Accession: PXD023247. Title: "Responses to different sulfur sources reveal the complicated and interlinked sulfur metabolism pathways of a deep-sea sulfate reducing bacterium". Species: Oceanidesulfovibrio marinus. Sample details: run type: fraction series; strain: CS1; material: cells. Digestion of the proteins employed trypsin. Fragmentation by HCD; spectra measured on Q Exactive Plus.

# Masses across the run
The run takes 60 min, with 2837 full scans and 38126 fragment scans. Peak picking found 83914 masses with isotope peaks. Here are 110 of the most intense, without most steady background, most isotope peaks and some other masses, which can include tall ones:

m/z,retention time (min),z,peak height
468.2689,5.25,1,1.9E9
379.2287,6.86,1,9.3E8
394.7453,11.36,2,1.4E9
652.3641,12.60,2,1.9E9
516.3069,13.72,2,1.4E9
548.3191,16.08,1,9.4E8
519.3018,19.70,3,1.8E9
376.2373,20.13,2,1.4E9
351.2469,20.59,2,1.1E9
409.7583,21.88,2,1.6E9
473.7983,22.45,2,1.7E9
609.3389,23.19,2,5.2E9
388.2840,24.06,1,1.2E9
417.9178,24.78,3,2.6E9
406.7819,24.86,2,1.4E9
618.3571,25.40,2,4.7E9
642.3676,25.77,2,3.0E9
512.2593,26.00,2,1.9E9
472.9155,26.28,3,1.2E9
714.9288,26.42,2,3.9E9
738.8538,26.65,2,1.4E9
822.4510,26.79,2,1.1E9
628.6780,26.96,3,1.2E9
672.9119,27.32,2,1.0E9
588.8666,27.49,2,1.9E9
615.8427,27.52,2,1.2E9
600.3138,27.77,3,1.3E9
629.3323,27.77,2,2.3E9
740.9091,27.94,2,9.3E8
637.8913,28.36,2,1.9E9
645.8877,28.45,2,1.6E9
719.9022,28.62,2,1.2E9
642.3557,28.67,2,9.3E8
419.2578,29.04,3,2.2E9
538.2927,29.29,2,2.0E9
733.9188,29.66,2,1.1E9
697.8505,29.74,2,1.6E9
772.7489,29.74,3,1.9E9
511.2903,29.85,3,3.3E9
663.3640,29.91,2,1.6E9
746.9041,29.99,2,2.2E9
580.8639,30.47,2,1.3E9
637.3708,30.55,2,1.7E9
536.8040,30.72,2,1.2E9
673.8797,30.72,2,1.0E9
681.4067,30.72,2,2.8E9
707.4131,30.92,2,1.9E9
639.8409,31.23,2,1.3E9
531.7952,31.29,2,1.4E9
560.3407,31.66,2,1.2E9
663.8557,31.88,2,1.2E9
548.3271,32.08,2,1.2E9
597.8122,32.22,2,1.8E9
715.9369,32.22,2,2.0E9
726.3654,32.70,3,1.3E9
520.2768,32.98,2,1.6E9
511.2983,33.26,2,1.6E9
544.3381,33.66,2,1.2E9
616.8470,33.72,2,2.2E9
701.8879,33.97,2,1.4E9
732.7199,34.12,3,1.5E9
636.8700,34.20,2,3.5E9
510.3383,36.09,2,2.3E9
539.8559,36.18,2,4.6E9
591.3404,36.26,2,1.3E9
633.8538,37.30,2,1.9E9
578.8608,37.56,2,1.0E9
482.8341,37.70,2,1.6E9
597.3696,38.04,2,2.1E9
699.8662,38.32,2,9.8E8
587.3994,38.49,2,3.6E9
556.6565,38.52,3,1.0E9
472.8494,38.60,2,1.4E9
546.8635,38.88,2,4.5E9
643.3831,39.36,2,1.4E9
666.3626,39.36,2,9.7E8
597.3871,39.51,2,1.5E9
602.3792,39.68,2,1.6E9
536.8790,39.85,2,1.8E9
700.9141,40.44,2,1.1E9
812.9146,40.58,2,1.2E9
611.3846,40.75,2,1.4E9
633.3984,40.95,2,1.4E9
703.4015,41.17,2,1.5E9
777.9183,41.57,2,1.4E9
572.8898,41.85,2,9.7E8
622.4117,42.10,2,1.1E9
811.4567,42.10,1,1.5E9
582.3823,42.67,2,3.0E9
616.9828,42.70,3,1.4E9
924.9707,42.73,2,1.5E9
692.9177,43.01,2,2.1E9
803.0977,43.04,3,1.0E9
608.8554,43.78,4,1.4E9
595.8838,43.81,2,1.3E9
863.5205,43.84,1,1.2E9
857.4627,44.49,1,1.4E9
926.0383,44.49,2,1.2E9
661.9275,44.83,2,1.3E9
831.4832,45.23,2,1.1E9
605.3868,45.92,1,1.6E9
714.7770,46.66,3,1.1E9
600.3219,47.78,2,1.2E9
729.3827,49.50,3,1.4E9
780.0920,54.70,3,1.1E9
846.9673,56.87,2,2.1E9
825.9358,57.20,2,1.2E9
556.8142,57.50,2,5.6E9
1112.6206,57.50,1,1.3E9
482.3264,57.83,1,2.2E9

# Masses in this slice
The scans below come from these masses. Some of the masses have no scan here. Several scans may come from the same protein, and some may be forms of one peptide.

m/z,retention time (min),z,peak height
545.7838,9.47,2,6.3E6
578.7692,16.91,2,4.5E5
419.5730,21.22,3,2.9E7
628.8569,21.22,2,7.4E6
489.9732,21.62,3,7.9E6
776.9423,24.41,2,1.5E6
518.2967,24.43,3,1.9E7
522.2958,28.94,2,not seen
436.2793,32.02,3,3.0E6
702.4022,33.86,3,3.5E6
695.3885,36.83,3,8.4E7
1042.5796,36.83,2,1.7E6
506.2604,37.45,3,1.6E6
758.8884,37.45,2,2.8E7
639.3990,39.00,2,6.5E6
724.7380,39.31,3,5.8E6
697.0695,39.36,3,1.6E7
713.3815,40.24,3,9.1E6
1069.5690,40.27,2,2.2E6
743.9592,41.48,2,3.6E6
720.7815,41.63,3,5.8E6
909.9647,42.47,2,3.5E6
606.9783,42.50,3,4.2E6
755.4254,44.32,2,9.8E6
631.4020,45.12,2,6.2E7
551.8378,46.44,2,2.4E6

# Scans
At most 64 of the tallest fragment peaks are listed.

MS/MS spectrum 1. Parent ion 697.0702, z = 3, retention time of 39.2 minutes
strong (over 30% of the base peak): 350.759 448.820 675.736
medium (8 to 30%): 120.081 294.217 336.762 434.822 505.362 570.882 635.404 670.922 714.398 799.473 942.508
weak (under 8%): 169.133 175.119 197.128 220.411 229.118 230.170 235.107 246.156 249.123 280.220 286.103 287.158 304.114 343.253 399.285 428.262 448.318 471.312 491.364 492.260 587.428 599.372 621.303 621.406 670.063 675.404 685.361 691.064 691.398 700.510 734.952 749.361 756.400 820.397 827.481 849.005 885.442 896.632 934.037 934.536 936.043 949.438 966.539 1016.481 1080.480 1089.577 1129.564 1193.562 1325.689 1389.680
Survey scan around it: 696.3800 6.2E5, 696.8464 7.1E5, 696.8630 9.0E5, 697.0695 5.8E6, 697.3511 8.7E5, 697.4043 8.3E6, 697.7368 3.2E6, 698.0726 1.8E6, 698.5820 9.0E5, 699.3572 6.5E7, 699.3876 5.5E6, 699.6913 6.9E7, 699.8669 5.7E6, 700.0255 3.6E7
Annotation: 175.119 = y1 +R | 246.156 = y2 +A | 492.260 = y4 +VM[Oxidation] | 621.303 = y5 +E | 749.361 = y6 +Q | 820.397 = y7 +A | 949.438 = y8 +E | 1080.480 = y9 +M | 1193.562 = y10 +I | 1389.680 = y12 +PV | 587.428 = b1 +[TMT6plex]-K[TMT6plex] | 294.217 = b1++ | 700.510 = b2 +I | 350.759 = b2++ | 399.285 = b3++ +P | 896.632 = b4 +V | 448.820 = b4++ | 505.362 = b5++ +I | 570.882 = b6++ +M | 635.404 = b7++ +E | 670.922 = b8++ +A | 734.952 = b9++ +Q | 799.473 = b10++ +E | 849.005 = b11++ +V | 428.262 = y4-CH4SO | 685.361 = y6-CH4SO | 756.400 = y7-CH4SO | 885.442 = y8-CH4SO | 1016.481 = y9-CH4SO | 1129.564 = y10-CH4SO | 1325.689 = y12-CH4SO | 675.736 = precursor-CH4SO+++ | 691.064 = precursor-H2O+++ | 691.398 = precursor-NH3+++ | 169.133 = int(PV-CO) | 197.128 = int(PV) | 229.118 = int(EV) | 230.170 = cleaved tag
Candidate: [TMT6plex]-K[TMT6plex]IPVIMEAQEVM[Oxidation]AR [99%]

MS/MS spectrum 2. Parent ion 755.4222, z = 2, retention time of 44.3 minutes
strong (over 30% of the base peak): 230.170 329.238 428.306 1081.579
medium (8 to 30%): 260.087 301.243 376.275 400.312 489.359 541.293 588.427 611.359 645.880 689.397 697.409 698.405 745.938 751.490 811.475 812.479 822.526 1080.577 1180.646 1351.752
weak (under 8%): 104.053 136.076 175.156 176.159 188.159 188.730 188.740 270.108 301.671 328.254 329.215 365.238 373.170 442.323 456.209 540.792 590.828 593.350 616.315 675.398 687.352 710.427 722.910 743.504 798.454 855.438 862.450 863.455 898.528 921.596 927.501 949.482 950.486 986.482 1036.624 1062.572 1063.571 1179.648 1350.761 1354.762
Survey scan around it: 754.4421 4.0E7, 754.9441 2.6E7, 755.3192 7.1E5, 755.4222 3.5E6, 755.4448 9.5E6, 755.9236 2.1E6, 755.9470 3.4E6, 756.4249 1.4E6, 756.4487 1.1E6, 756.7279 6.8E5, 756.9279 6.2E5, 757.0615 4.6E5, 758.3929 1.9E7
Annotation: 376.275 = y1 +K[TMT6plex] | 489.359 = y2 +L | 588.427 = y3 +V | 751.490 = y4 +Y | 822.526 = y5 +A | 921.596 = y6 +V | 1036.624 = y7 +D | 260.087 = b3 +SGD | 373.170 = b4 +L | 456.209 = b5-H2O | 136.076 = imm(Y) | 230.170 = cleaved tag
Candidate: SGDLTDVAYVLK[TMT6plex] [99%]

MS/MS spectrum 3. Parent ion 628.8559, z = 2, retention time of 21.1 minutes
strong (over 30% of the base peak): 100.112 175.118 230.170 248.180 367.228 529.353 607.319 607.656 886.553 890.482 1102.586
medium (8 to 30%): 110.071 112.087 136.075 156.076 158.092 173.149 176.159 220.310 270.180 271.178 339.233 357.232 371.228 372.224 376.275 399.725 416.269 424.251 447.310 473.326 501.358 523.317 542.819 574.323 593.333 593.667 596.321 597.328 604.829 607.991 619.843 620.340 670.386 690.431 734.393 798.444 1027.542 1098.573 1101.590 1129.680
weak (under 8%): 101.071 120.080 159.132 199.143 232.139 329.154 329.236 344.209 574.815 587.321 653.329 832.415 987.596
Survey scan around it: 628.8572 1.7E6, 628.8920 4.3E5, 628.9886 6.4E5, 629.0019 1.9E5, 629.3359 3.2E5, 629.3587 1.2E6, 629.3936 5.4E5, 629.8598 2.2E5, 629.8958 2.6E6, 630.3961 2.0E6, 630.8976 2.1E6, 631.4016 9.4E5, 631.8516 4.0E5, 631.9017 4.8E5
Annotation: 175.118 = y1 +R | 232.139 = y2 +G | 587.321 = y5 +QLN | 734.393 = y6 +F | 890.482 = y8 +GV | 367.228 = b1 +[TMT6plex]-H | 424.251 = b2 +G | 523.317 = b3 +V | 670.386 = b4 +F | 798.444 = b5 +Q | 399.725 = b5++ | 158.092 = y1-NH3 | 329.154 = y3-NH3 | 339.233 = a1 | 620.340 = precursor-NH3++ | 101.071 = imm(Q) | 110.071 = imm(H) | 112.087 = imm(R-NH3) | 120.080 = imm(F) | 230.170 = cleaved tag
Candidate: [TMT6plex]-HGVFQLNGR [99%]

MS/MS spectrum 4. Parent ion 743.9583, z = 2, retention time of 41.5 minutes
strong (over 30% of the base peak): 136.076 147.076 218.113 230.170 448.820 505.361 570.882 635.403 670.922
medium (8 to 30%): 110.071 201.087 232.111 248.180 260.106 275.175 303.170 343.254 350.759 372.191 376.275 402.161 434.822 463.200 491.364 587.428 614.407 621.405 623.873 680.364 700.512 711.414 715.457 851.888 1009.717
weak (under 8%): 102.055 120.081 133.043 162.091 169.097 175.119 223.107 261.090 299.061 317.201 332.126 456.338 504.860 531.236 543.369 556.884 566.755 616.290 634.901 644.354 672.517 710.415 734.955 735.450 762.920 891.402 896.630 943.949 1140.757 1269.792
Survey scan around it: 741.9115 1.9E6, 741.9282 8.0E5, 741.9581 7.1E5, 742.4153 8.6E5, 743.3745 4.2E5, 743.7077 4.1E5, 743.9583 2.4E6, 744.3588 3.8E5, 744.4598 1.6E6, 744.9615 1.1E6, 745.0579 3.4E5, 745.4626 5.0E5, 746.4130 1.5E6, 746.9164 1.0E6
Compared with scan 1, the neutral mass is about 602.29 Da lighter. Recurring here: scan 1's b1, b2, b4, b4++, b5++, b6++, b7++ and b8++. Moved by the same mass: scan 1's y6 to 147.076 (y1 here), y7 to 218.113 (y2 here).
Annotation: 147.076 = y1 +Q | 218.113 = y2 +A | 587.428 = b1 +[TMT6plex]-K[TMT6plex] | 700.512 = b2 +I | 896.630 = b4 +PV | 448.820 = b4++ | 1009.717 = b5 +I | 505.361 = b5++ | 1140.757 = b6 +M | 570.882 = b6++ | 1269.792 = b7 +E | 635.403 = b7++ | 670.922 = b8++ +A | 201.087 = y2-NH3 | 672.517 = a2 | 734.955 = precursor-H2O++ | 261.090 = int(ME) | 332.126 = int(MEA) | 102.055 = imm(E) | 230.170 = cleaved tag | 735.450 = precursor-H2O++ iso1
Candidate: [TMT6plex]-K[TMT6plex]IPVIMEAQ [99%]

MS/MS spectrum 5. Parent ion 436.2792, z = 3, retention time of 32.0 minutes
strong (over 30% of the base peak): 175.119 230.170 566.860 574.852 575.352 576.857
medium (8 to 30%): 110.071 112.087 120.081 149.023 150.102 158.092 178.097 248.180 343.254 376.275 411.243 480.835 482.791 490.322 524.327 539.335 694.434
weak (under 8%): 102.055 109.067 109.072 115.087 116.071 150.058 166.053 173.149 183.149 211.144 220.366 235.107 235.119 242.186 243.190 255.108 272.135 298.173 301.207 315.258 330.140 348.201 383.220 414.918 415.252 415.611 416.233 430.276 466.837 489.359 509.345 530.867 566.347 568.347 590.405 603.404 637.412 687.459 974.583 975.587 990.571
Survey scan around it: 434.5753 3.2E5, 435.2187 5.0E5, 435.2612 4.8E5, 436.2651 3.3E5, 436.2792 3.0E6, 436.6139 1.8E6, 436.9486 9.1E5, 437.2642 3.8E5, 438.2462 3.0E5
Annotation: 175.119 = y1 +R | 482.791 = y6++ | 343.254 = b1 +[TMT6plex]-L | 490.322 = b2 +F | 603.404 = b3 +L | 480.835 = b4++ +K[TMT6plex] | 509.345 = b5++ +G | 566.860 = b6++ +D | 158.092 = y1-NH3 | 272.135 = y2-H2O | 330.140 = y3-NH3 | 315.258 = a1 | 430.276 = precursor-H2O+++ | 112.087 = imm(R-NH3) | 120.081 = imm(F) | 230.170 = cleaved tag
Candidate: [TMT6plex]-LFLK[TMT6plex]GDR [98%]

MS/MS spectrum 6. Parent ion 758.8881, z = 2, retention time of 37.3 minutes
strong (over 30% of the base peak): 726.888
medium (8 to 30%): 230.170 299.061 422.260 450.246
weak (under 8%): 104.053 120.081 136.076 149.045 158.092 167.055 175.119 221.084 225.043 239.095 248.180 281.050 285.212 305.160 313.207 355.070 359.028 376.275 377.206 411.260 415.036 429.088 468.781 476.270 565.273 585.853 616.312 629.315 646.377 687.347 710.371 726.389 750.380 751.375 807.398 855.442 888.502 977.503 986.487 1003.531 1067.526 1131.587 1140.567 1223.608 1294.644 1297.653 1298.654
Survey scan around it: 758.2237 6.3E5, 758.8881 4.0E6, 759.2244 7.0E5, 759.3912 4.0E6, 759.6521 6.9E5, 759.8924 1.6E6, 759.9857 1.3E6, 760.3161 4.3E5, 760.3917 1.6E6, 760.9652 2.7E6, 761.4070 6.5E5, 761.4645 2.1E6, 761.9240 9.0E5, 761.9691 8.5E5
Annotation: 175.119 = y1 +R | 450.246 = y3 +QF | 565.273 = y4 +D | 807.398 = y6 +LE | 977.503 = y8 +GI | 1140.567 = y9 +Y | 377.206 = b1 +[TMT6plex]-M[Oxidation] | 710.371 = b4 +YGI | 1067.526 = b7 +LED | 158.092 = y1-NH3 | 305.160 = y2-NH3 | 476.270 = b2-CH4SO | 646.377 = b4-CH4SO | 888.502 = b6-CH4SO | 1003.531 = b7-CH4SO | 1131.587 = b8-CH4SO | 726.888 = precursor-CH4SO++ | 104.053 = imm(M) | 120.081 = imm(F) | 136.076 = imm(Y) | 230.170 = cleaved tag
Candidate: [TMT6plex]-M[Oxidation]YGILEDQFR [99%]

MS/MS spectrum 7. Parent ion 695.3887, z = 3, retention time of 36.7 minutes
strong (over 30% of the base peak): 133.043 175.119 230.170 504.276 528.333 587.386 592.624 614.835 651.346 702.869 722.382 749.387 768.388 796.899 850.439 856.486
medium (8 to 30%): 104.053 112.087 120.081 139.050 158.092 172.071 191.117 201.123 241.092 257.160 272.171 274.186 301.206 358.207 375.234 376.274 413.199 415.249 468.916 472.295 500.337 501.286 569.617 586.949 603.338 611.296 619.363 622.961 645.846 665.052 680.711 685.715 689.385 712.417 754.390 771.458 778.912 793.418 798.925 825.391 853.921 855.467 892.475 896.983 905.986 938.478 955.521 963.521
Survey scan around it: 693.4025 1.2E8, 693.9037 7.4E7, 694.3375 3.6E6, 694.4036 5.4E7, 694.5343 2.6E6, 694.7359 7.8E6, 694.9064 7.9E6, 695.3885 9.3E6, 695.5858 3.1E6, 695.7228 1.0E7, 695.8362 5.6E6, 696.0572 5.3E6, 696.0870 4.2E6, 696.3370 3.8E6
Annotation: 175.119 = y1 +R | 274.186 = y2 +V | 375.234 = y3 +T | 587.386 = y5 +VL | 856.486 = y8 +PGD | 778.912 = y14++ | 892.475 = y16++ +NI | 301.206 = b1 +[TMT6plex]-A | 415.249 = b2 +N | 528.333 = b3 +I | 712.417 = b5 +PS | 614.835 = b9++ | 749.387 = b12++ +PGD | 798.925 = b13++ +V | 855.467 = b14++ +L | 905.986 = b15++ +T | 955.521 = b16++ +V | 158.092 = y1-NH3 | 257.160 = y2-NH3 | 358.207 = y3-NH3 | 896.983 = b15-H2O++ | 500.337 = a3 | 689.385 = precursor-H2O+++ | 201.123 = int(SL) | 112.087 = imm(R-NH3) | 133.043 = imm(C(cam)) | 230.170 = cleaved tag
Candidate: [TMT6plex]-ANIPSLSC[Carbamidomethyl]RPGDVLTVR [99%]

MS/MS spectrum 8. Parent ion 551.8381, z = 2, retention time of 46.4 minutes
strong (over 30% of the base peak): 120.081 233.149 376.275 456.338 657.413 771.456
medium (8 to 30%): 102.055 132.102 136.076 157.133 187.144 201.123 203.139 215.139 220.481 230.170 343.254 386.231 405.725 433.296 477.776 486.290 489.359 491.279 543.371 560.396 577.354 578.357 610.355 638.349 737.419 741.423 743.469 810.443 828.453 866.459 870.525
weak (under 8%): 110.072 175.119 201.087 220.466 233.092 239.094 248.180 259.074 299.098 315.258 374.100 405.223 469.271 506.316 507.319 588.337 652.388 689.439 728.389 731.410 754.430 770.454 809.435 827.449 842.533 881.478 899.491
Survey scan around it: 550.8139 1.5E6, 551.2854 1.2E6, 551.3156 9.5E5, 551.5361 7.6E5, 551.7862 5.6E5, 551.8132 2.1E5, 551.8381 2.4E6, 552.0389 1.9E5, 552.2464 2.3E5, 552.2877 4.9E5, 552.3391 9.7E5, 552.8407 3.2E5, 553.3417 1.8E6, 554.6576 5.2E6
Annotation: 132.102 = y1 +L | 233.149 = y2 +T | 343.254 = b1 +[TMT6plex]-I | 456.338 = b2 +L | 543.371 = b3 +S | 657.413 = b4 +N | 771.456 = b5 +N | 870.525 = b6 +V | 215.139 = y2-H2O | 754.430 = b5-NH3 | 315.258 = a1 | 842.533 = a6 | 230.170 = cleaved tag
Candidate: [TMT6plex]-ILSNNVTL [99%]

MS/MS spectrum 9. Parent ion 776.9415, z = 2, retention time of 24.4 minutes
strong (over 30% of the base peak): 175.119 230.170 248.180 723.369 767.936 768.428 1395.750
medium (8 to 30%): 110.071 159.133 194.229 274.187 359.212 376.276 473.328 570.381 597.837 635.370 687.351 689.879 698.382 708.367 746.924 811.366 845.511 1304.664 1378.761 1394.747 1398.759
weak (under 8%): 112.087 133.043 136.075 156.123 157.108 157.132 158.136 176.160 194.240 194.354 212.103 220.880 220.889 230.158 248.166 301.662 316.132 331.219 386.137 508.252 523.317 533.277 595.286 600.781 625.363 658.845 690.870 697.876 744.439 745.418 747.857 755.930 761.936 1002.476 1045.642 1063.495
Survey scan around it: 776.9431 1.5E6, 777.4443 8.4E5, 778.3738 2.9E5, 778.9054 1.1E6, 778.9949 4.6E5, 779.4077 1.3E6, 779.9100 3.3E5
Annotation: 175.119 = y1 +R | 508.252 = y4 +FGE | 595.286 = y5 +S | 708.367 = y6 +L | 597.837 = y8++ +K[TMT6plex]E | 359.212 = b1 +[TMT6plex]-E | 845.511 = b3 +K[TMT6plex]E | 523.317 = b5++ +LS | 625.363 = b7++ +FG | 1378.761 = b8 +E | 689.879 = b8++ | 157.108 = y1-H2O | 331.219 = a1 | 767.936 = precursor-H2O++ | 768.428 = precursor-NH3++ | 112.087 = imm(R-NH3) | 230.170 = cleaved tag
Candidate: [TMT6plex]-EK[TMT6plex]ELSFGER [99%]

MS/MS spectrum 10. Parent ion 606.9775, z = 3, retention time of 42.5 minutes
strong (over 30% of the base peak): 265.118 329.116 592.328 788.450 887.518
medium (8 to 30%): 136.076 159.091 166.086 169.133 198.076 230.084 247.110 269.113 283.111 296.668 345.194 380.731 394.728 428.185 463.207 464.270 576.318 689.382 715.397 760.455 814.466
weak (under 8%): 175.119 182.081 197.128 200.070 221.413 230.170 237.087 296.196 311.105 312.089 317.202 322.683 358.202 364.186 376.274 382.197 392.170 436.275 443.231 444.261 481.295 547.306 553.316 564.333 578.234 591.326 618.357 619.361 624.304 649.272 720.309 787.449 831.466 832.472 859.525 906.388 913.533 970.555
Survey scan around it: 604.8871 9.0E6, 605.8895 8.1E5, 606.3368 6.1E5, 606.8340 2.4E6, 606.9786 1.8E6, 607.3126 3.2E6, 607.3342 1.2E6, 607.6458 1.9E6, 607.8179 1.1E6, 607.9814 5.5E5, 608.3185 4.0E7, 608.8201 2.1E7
Annotation: 175.119 = y1 +R | 392.170 = y3 +GC[Carbamidomethyl] | 463.207 = y4 +A | 578.234 = y5 +D | 649.272 = y6 +A | 720.309 = y7 +A | 906.388 = y8 +W | 547.306 = b3 +[TMT6plex]-GPY | 715.397 = b5 +PA | 814.466 = b6 +V | 913.533 = b7 +V | 136.076 = imm(Y) | 159.091 = imm(W) | 230.170 = cleaved tag
Candidate: [TMT6plex]-GPYPAVVWAADAGC[Carbamidomethyl]R [90%]

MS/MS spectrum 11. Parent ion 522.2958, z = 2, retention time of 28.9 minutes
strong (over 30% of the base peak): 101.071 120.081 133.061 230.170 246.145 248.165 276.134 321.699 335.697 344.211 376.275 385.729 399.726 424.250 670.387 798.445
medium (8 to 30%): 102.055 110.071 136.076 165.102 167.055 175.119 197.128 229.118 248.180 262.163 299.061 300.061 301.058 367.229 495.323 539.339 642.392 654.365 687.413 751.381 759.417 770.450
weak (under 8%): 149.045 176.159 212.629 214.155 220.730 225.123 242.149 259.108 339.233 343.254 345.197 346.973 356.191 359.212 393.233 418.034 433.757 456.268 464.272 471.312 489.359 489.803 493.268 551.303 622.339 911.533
Against scan 3, this peptide measures about 213.12 Da lighter. Shared peaks include that scan's b1, b2, b4, b5 and b5++.
Annotation: 133.061 = y1 +N | 246.145 = y2 +L | 367.229 = b1 +[TMT6plex]-H | 424.250 = b2 +G | 670.387 = b4 +VF | 335.697 = b4++ | 798.445 = b5 +Q | 399.726 = b5++ | 911.533 = b6 +L | 456.268 = b6++ | 229.118 = y2-NH3 | 356.191 = y3-H2O | 339.233 = a1 | 495.323 = a3 | 642.392 = a4 | 770.450 = a5 | 214.155 = int(QL-CO) | 242.149 = int(QL) | 276.134 = int(FQ) | 101.071 = imm(Q) | 110.071 = imm(H) | 120.081 = imm(F) | 230.170 = cleaved tag
Candidate: [TMT6plex]-HGVFQLN [90%]

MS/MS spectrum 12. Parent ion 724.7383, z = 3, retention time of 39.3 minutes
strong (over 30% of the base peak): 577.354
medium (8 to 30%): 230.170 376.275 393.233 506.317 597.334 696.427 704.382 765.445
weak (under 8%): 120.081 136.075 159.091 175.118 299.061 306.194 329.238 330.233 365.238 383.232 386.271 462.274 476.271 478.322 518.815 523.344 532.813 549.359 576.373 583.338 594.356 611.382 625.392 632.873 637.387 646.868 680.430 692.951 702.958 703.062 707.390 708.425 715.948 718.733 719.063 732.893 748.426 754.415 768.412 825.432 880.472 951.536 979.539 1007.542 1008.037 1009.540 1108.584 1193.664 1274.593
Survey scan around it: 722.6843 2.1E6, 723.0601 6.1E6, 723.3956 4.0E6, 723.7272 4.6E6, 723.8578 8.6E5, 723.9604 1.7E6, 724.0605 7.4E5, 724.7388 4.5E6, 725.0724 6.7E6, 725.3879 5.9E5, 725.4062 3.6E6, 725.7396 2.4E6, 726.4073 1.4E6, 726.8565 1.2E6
Annotation: 376.275 = y1 +K[TMT6plex] | 523.344 = y2 +F | 637.387 = y3 +N | 880.472 = y6 +DGA | 979.539 = y7 +V | 1108.584 = y8 +E | 386.271 = b1 +[TMT6plex]-R | 611.382 = b3 +PQ | 306.194 = b3++ | 383.232 = b5++ +PG | 951.536 = b6 +W | 476.271 = b6++ | 532.813 = b7++ +L | 1193.664 = b8 +E | 597.334 = b8++ | 646.868 = b9++ +V | 704.382 = b10++ +D | 732.893 = b11++ +G | 768.412 = b12++ +A | 825.432 = b13++ +N | 506.317 = y2-NH3 | 594.356 = b3-NH3 | 748.426 = b5-NH3 | 718.733 = precursor-H2O+++ | 719.063 = precursor-NH3+++ | 120.081 = imm(F) | 159.091 = imm(W) | 230.170 = cleaved tag
Candidate: [TMT6plex]-RPQPGWLEVDGANFK[TMT6plex] [99%]

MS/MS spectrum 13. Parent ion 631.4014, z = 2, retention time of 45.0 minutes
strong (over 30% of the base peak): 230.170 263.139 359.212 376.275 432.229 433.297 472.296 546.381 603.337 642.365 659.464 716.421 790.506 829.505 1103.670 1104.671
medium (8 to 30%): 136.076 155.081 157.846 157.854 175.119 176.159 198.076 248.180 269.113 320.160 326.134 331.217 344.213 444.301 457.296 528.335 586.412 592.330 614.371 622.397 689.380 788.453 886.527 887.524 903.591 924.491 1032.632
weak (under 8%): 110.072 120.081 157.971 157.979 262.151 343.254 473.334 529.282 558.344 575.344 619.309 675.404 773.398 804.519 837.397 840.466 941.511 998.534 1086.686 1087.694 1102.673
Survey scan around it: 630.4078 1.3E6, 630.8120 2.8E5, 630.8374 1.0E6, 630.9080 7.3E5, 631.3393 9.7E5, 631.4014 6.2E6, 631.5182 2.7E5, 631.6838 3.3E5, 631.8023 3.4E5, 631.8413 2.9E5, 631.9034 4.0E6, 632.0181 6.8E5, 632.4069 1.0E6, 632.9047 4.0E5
Annotation: 376.275 = y1 +K[TMT6plex] | 433.297 = y2 +G | 546.381 = y3 +I | 659.464 = y4 +L | 790.506 = y5 +M | 903.591 = y6 +L | 359.212 = b1 +[TMT6plex]-E | 472.296 = b2 +L | 603.337 = b3 +M | 716.421 = b4 +L | 829.505 = b5 +I | 886.527 = b6 +G | 331.217 = a1 | 444.301 = a2 | 575.344 = a3 | 622.397 = precursor-H2O++ | 230.170 = cleaved tag | 887.524 = b6 iso1
Candidate: [TMT6plex]-ELMLIGK[TMT6plex] [99%]
Probable co-eluting peptide: [TMT6plex]-NLAFPLK[TMT6plex] [z=2] - 457.296 = b2 | 528.335 = b3 | 586.412 = y3 | 675.404 = b4 | 804.519 = y5

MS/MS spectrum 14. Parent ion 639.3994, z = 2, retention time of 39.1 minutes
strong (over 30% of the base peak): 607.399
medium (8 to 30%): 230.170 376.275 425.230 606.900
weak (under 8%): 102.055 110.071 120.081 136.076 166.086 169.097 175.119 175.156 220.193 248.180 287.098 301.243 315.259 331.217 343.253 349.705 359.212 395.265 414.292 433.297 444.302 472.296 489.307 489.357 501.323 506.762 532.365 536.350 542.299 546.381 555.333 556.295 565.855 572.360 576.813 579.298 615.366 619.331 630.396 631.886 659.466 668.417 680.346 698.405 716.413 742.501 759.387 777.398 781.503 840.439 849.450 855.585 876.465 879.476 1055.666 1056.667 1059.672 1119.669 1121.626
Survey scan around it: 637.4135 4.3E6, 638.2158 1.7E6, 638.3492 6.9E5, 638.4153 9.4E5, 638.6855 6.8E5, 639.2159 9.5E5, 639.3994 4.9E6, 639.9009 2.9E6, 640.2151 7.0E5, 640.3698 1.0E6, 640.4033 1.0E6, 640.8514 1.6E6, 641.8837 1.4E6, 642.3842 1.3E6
Against scan 13, the neutral mass is about 16.00 Da heavier. Recurring here: that scan's b1, b2, y1, y2, y3 and y4. Shifted by that mass: that scan's b3 to 619.331.
Annotation: 376.275 = y1 +K[TMT6plex] | 433.297 = y2 +G | 546.381 = y3 +I | 659.466 = y4 +L | 359.212 = b1 +[TMT6plex]-E | 472.296 = b2 +L | 619.331 = b3 +M[Oxidation] | 742.501 = y5-CH4SO | 855.585 = y6-CH4SO | 555.333 = b3-CH4SO | 668.417 = b4-CH4SO | 781.503 = b5-CH4SO | 331.217 = a1 | 444.302 = a2 | 607.399 = precursor-CH4SO++ | 630.396 = precursor-H2O++ | 102.055 = imm(E) | 230.170 = cleaved tag
Candidate: [TMT6plex]-ELM[Oxidation]LIGK[TMT6plex] [90%]

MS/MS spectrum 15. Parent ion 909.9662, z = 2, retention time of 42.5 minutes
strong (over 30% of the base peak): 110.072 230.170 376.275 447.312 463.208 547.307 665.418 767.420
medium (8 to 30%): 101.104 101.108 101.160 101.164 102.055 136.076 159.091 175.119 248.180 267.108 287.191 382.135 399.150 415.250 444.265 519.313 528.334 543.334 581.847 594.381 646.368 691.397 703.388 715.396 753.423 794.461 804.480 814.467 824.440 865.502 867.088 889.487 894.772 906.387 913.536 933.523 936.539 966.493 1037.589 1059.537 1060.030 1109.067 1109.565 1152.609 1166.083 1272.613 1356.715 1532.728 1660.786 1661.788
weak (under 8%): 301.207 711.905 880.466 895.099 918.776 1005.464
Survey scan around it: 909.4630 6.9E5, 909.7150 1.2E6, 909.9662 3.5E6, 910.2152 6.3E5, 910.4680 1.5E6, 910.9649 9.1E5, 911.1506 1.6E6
The same neutral mass as scan 10, at another charge and at about the same time. The peaks in common include that scan's b3, b5, b6, b7, y1, y4 and y8.
Annotation: 175.119 = y1 +R | 463.208 = y4 +AGC[Carbamidomethyl] | 906.387 = y8 | 1005.464 = y9 +V | 1272.613 = y12 +PAV | 1532.728 = y14 +PY | 287.191 = b1 +[TMT6plex]-G | 547.307 = b3 +PY | 715.396 = b5 +PA | 814.467 = b6 +V | 913.536 = b7 +V | 1356.715 = b11 | 519.313 = a3 | 136.076 = imm(Y) | 159.091 = imm(W) | 230.170 = cleaved tag
Candidate: [TMT6plex]-GPYPAVVWAADAGC[Carbamidomethyl]R [99%]

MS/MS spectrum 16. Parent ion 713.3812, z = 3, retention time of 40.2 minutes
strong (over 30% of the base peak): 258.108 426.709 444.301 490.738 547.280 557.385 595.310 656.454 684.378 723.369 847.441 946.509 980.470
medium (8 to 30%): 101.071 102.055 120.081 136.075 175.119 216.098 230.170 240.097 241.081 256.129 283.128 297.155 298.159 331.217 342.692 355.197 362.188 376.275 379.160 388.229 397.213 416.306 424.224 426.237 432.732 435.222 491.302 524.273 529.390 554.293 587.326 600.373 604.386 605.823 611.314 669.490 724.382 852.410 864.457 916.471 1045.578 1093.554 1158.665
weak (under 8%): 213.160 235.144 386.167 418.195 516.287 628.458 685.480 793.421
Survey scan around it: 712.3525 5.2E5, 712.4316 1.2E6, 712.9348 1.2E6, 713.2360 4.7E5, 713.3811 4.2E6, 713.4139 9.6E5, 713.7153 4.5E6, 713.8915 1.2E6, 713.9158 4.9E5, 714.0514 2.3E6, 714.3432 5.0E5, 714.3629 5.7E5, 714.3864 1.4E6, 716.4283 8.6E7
Annotation: 175.119 = y1 +R | 388.229 = y4 +GVG | 516.287 = y5 +Q | 587.326 = y6 +A | 684.378 = y7 +P | 342.692 = y7++ | 847.441 = y8 +Y | 424.224 = y8++ | 946.509 = y9 +V | 1045.578 = y10 +V | 1158.665 = y11 +L | 524.273 = b2 +[TMT6plex]-M[Oxidation]F | 595.310 = b3 +A | 723.369 = b4 +Q | 852.410 = b5 +E | 980.470 = b6 +Q | 1093.554 = b7 +L | 916.471 = b6-CH4SO | 297.155 = int(PAQ) | 386.167 = int(QEQ) | 101.071 = imm(Q) | 102.055 = imm(E) | 120.081 = imm(F) | 136.075 = imm(Y) | 230.170 = cleaved tag
Candidate: [TMT6plex]-M[Oxidation]FAQEQLVVYPAQGVGR [99%]

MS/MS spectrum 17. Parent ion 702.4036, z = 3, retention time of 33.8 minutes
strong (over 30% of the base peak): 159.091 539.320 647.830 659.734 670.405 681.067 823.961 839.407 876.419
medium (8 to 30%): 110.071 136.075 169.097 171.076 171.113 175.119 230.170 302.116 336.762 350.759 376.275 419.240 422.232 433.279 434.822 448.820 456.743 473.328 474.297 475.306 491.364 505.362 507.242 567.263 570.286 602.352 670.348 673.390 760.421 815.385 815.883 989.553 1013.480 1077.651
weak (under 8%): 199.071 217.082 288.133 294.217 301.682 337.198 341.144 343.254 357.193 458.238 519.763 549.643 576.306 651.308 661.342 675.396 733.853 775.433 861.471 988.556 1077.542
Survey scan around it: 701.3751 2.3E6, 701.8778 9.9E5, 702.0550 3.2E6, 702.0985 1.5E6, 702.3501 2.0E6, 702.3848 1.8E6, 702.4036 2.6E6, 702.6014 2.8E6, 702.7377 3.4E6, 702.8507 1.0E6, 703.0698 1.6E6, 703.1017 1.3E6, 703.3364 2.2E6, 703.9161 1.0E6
Compared with scan 1, the neutral mass is about 16.00 Da heavier. The peaks in common include scan 1's b1++, b2++, b4++, b5++ and y1.
Annotation: 175.119 = y1 +R | 294.217 = b1++ +[TMT6plex]-K[TMT6plex] | 350.759 = b2++ +I | 448.820 = b4++ +PV | 505.362 = b5++ +I | 670.405 = b8-NH3++ | 681.067 = precursor-CH4SO+++ | 230.170 = cleaved tag
Candidate: [TMT6plex]-K[TMT6plex]IPVIM[Oxidation]EAQEVM[Oxidation]AR [90%]
Probable co-eluting peptide: [TMT6plex]-IMQASTSEVYGDPAIHPQPESYR [z=4] - 474.297 = b2 | 602.352 = b3 | 651.308 = y5 | 673.390 = b4 | 760.421 = b5 | 861.471 = b6 | 876.419 = y7 | 1013.480 = y8 | 1077.542 = b8

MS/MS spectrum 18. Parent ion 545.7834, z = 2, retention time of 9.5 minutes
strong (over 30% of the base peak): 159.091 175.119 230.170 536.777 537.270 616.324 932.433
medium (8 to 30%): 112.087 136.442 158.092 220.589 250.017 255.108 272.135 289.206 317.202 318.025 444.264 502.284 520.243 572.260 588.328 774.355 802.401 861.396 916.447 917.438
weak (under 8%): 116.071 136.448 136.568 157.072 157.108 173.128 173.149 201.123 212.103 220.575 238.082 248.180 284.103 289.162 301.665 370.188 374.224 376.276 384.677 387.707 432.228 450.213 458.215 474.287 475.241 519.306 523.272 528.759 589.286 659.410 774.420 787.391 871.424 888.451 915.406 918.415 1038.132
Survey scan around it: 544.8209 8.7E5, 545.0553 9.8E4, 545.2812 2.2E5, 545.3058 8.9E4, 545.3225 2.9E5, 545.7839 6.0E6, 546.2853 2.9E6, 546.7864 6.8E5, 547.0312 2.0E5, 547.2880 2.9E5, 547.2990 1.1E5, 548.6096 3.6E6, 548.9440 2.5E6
Annotation: 175.119 = y1 +R | 289.162 = y2 +N | 475.241 = y3 +W | 589.286 = y4 +N | 317.202 = b1 +[TMT6plex]-S | 374.224 = b2 +G | 502.284 = b3 +Q | 616.324 = b4 +N | 802.401 = b5 +W | 916.447 = b6 +N | 157.108 = y1-H2O | 158.092 = y1-NH3 | 272.135 = y2-NH3 | 458.215 = y3-NH3 | 572.260 = y4-NH3 | 289.206 = a1 | 474.287 = a3 | 588.328 = a4 | 888.451 = a6 | 536.777 = precursor-H2O++ | 537.270 = precursor-NH3++ | 112.087 = imm(R-NH3) | 159.091 = imm(W) | 230.170 = cleaved tag
Candidate: [TMT6plex]-SGQNWNR [99%]

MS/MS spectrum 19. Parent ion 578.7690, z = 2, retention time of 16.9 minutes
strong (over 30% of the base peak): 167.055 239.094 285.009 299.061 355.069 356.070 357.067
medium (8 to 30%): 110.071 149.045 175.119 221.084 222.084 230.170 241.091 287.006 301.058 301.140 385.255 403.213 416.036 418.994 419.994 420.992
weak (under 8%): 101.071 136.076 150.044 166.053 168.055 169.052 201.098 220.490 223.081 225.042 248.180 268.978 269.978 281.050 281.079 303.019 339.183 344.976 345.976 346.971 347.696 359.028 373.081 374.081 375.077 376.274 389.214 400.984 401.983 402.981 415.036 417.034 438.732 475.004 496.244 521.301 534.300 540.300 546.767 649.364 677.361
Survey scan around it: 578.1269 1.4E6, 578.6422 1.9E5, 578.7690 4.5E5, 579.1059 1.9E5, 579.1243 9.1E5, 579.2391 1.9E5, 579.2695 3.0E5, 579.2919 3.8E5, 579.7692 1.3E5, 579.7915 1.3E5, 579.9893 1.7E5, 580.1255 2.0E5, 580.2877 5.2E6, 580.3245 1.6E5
Annotation: 166.053 = y1 +M[Oxidation] | 281.079 = y2 +D | 540.300 = b2 +[TMT6plex]-YF | 677.361 = b3 +H | 403.213 = b4++ +Q | 438.732 = b5++ +A | 496.244 = b6++ +D | 649.364 = a3 | 546.767 = precursor-CH4SO++ | 101.071 = imm(Q) | 110.071 = imm(H) | 136.076 = imm(Y) | 230.170 = cleaved tag
Candidate: [TMT6plex]-YFHQADM[Oxidation] [50%] or something else [50%]

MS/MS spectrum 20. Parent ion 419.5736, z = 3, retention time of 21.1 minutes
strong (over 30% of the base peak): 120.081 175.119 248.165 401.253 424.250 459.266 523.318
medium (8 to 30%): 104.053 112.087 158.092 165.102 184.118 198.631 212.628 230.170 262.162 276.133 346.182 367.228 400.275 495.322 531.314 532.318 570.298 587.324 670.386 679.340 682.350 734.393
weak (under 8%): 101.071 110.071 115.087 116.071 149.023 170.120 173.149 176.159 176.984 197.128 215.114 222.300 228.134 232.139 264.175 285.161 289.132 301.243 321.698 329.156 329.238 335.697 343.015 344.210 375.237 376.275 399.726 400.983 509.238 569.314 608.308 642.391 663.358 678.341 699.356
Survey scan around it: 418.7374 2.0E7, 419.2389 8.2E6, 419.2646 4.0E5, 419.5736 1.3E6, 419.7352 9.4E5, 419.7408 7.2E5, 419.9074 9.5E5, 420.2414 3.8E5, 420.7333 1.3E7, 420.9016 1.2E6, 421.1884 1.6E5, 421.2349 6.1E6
Same neutral mass as scan 3, at another charge and at about the same time. The peaks in common include that scan's b2, b3, b4, b5++, y1, y2, y5 and y6.
Annotation: 175.119 = y1 +R | 232.139 = y2 +G | 346.182 = y3 +N | 459.266 = y4 +L | 587.324 = y5 +Q | 734.393 = y6 +F | 367.228 = b1 +[TMT6plex]-H | 184.118 = b1++ | 424.250 = b2 +G | 212.628 = b2++ | 523.318 = b3 +V | 262.162 = b3++ | 670.386 = b4 +F | 335.697 = b4++ | 399.726 = b5++ +Q | 158.092 = y1-NH3 | 215.114 = y2-NH3 | 329.156 = y3-NH3 | 570.298 = y5-NH3 | 495.322 = a3 | 642.391 = a4 | 228.134 = int(LN) | 276.133 = int(FQ) | 101.071 = imm(Q) | 110.071 = imm(H) | 112.087 = imm(R-NH3) | 120.081 = imm(F) | 230.170 = cleaved tag
Candidate: [TMT6plex]-HGVFQLNGR [99%]

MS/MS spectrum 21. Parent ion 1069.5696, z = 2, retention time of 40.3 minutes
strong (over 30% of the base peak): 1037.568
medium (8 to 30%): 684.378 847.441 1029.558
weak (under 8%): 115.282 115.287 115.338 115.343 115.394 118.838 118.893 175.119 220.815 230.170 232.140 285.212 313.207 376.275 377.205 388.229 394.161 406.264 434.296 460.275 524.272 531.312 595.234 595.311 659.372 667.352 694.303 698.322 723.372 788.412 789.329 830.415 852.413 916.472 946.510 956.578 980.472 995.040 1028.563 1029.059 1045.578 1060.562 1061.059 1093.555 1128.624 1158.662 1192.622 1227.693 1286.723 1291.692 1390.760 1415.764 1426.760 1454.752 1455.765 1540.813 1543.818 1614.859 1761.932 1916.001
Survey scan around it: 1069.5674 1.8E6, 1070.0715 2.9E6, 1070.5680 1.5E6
Same neutral mass as scan 16, in a different charge state and at about the same time. Shared peaks include that scan's b7, y1, y4, y7, y8, y9, y10 and y11.
Annotation: 175.119 = y1 +R | 232.140 = y2 +G | 388.229 = y4 +GV | 684.378 = y7 +PAQ | 847.441 = y8 +Y | 946.510 = y9 +V | 1045.578 = y10 +V | 1158.662 = y11 +L | 1286.723 = y12 +Q | 1415.764 = y13 +E | 1543.818 = y14 +Q | 1614.859 = y15 +A | 1761.932 = y16 +F | 377.205 = b1 +[TMT6plex]-M[Oxidation] | 524.272 = b2 +F | 595.311 = b3 +A | 723.372 = b4 +Q | 852.413 = b5 +E | 980.472 = b6 +Q | 1093.555 = b7 +L | 1192.622 = b8 +V | 1291.692 = b9 +V | 1454.752 = b10 +Y | 667.352 = y7-NH3 | 830.415 = y8-NH3 | 460.275 = b2-CH4SO | 531.312 = b3-CH4SO | 659.372 = b4-CH4SO | 788.412 = b5-CH4SO | 916.472 = b6-CH4SO | 1029.558 = b7-CH4SO | 1128.624 = b8-CH4SO | 1227.693 = b9-CH4SO | 1390.760 = b10-CH4SO | 1426.760 = a10 | 1037.568 = precursor-CH4SO++ | 1060.562 = precursor-H2O++ | 1061.059 = precursor-NH3++ | 230.170 = cleaved tag | 1455.765 = b10 iso1
Candidate: [TMT6plex]-M[Oxidation]FAQEQLVVYPAQGVGR [99%]

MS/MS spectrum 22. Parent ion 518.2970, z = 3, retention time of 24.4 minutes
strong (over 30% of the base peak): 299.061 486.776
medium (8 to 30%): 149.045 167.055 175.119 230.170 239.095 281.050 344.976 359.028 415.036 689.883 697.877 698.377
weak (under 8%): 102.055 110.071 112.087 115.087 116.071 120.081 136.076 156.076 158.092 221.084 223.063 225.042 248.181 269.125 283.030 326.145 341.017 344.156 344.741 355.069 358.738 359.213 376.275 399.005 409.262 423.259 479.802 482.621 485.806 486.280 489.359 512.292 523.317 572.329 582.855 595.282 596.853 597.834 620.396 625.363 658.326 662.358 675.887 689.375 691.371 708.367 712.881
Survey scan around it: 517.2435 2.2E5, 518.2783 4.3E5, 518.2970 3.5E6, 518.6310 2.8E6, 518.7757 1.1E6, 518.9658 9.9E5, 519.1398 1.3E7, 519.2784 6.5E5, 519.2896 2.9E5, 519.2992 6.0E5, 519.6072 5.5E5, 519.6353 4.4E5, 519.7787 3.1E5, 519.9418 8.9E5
The same neutral mass as scan 9, in a different charge state and at about the same time. Shared peaks include that scan's b1, b5++, b7++, b8++, y1, y5, y6 and y8++.
Annotation: 175.119 = y1 +R | 595.282 = y5 | 708.367 = y6 +L | 597.834 = y8++ +K[TMT6plex]E | 359.213 = b1 +[TMT6plex]-E | 358.738 = b2++ +K[TMT6plex] | 423.259 = b3++ +E | 479.802 = b4++ +L | 523.317 = b5++ +S | 596.853 = b6++ +F | 625.363 = b7++ +G | 689.883 = b8++ +E | 158.092 = y1-NH3 | 344.156 = y3-NH3 | 512.292 = precursor-H2O+++ | 102.055 = imm(E) | 112.087 = imm(R-NH3) | 120.081 = imm(F) | 230.170 = cleaved tag
Candidate: [TMT6plex]-EK[TMT6plex]ELSFGER [99%]

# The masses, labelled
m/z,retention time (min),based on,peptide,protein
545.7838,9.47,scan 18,[TMT6plex]-SGQNWNR,CarD family transcriptional regulator (A0ABX6NCC9)
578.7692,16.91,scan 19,[TMT6plex]-YFHQADM[Oxidation] (only a guess),"rpsD, if the peptide is right"
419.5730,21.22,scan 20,[TMT6plex]-HGVFQLNGR,rpsD
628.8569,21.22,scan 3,[TMT6plex]-HGVFQLNGR,rpsD
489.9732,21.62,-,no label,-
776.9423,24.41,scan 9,[TMT6plex]-EK[TMT6plex]ELSFGER,CarD family transcriptional regulator (A0ABX6NCC9)
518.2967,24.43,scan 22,[TMT6plex]-EK[TMT6plex]ELSFGER,CarD family transcriptional regulator (A0ABX6NCC9)
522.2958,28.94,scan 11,[TMT6plex]-HGVFQLN,rpsD
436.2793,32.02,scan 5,[TMT6plex]-LFLK[TMT6plex]GDR,rpsD
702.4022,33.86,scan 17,[TMT6plex]-K[TMT6plex]IPVIM[Oxidation]EAQEVM[Oxidation]AR,rpsD
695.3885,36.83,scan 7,[TMT6plex]-ANIPSLSC[Carbamidomethyl]RPGDVLTVR,rpsD
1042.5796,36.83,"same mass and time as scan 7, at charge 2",[TMT6plex]-ANIPSLSC[Carbamidomethyl]RPGDVLTVR,rpsD
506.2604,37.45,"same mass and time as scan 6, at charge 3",[TMT6plex]-M[Oxidation]YGILEDQFR,rpsD
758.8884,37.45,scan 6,[TMT6plex]-M[Oxidation]YGILEDQFR,rpsD
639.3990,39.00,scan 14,[TMT6plex]-ELM[Oxidation]LIGK[TMT6plex],CarD family transcriptional regulator (A0ABX6NCC9)
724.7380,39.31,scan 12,[TMT6plex]-RPQPGWLEVDGANFK[TMT6plex],rpsD
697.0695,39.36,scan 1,[TMT6plex]-K[TMT6plex]IPVIMEAQEVM[Oxidation]AR,rpsD
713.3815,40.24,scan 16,[TMT6plex]-M[Oxidation]FAQEQLVVYPAQGVGR,CarD family transcriptional regulator (A0ABX6NCC9)
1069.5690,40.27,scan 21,[TMT6plex]-M[Oxidation]FAQEQLVVYPAQGVGR,CarD family transcriptional regulator (A0ABX6NCC9)
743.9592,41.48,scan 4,[TMT6plex]-K[TMT6plex]IPVIMEAQ,rpsD
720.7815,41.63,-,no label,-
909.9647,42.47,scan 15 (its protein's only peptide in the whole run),[TMT6plex]-GPYPAVVWAADAGC[Carbamidomethyl]R,Uncharacterized protein (A0ABX6NIK7) (rests on one peptide)
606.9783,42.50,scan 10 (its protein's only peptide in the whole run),[TMT6plex]-GPYPAVVWAADAGC[Carbamidomethyl]R,Uncharacterized protein (A0ABX6NIK7) (rests on one peptide)
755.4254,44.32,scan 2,SGDLTDVAYVLK[TMT6plex],CarD family transcriptional regulator (A0ABX6NCC9)
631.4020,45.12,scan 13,[TMT6plex]-ELMLIGK[TMT6plex],CarD family transcriptional regulator (A0ABX6NCC9)
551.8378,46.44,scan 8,[TMT6plex]-ILSNNVTL,CarD family transcriptional regulator (A0ABX6NCC9)

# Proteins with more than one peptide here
- Scans 1, 3, 4, 5, 6, 7, 11, 12, 17 and 20: 8 peptides of Small ribosomal subunit protein uS4 (rpsD, A0A6P1ZCP6). These scans cover residues 19-25, 66-75, 122-130, 132-148 and 153-181 of its 208 residues. Scan 19 may belong here too.
- Scans 2, 8, 9, 13, 14, 16, 18, 21 and 22: 6 peptides of CarD family transcriptional regulator (E8L03_04595, A0ABX6NCC9). These scans cover residues 1-17, 38-45, 83-89 and 100-127 of its 170 residues.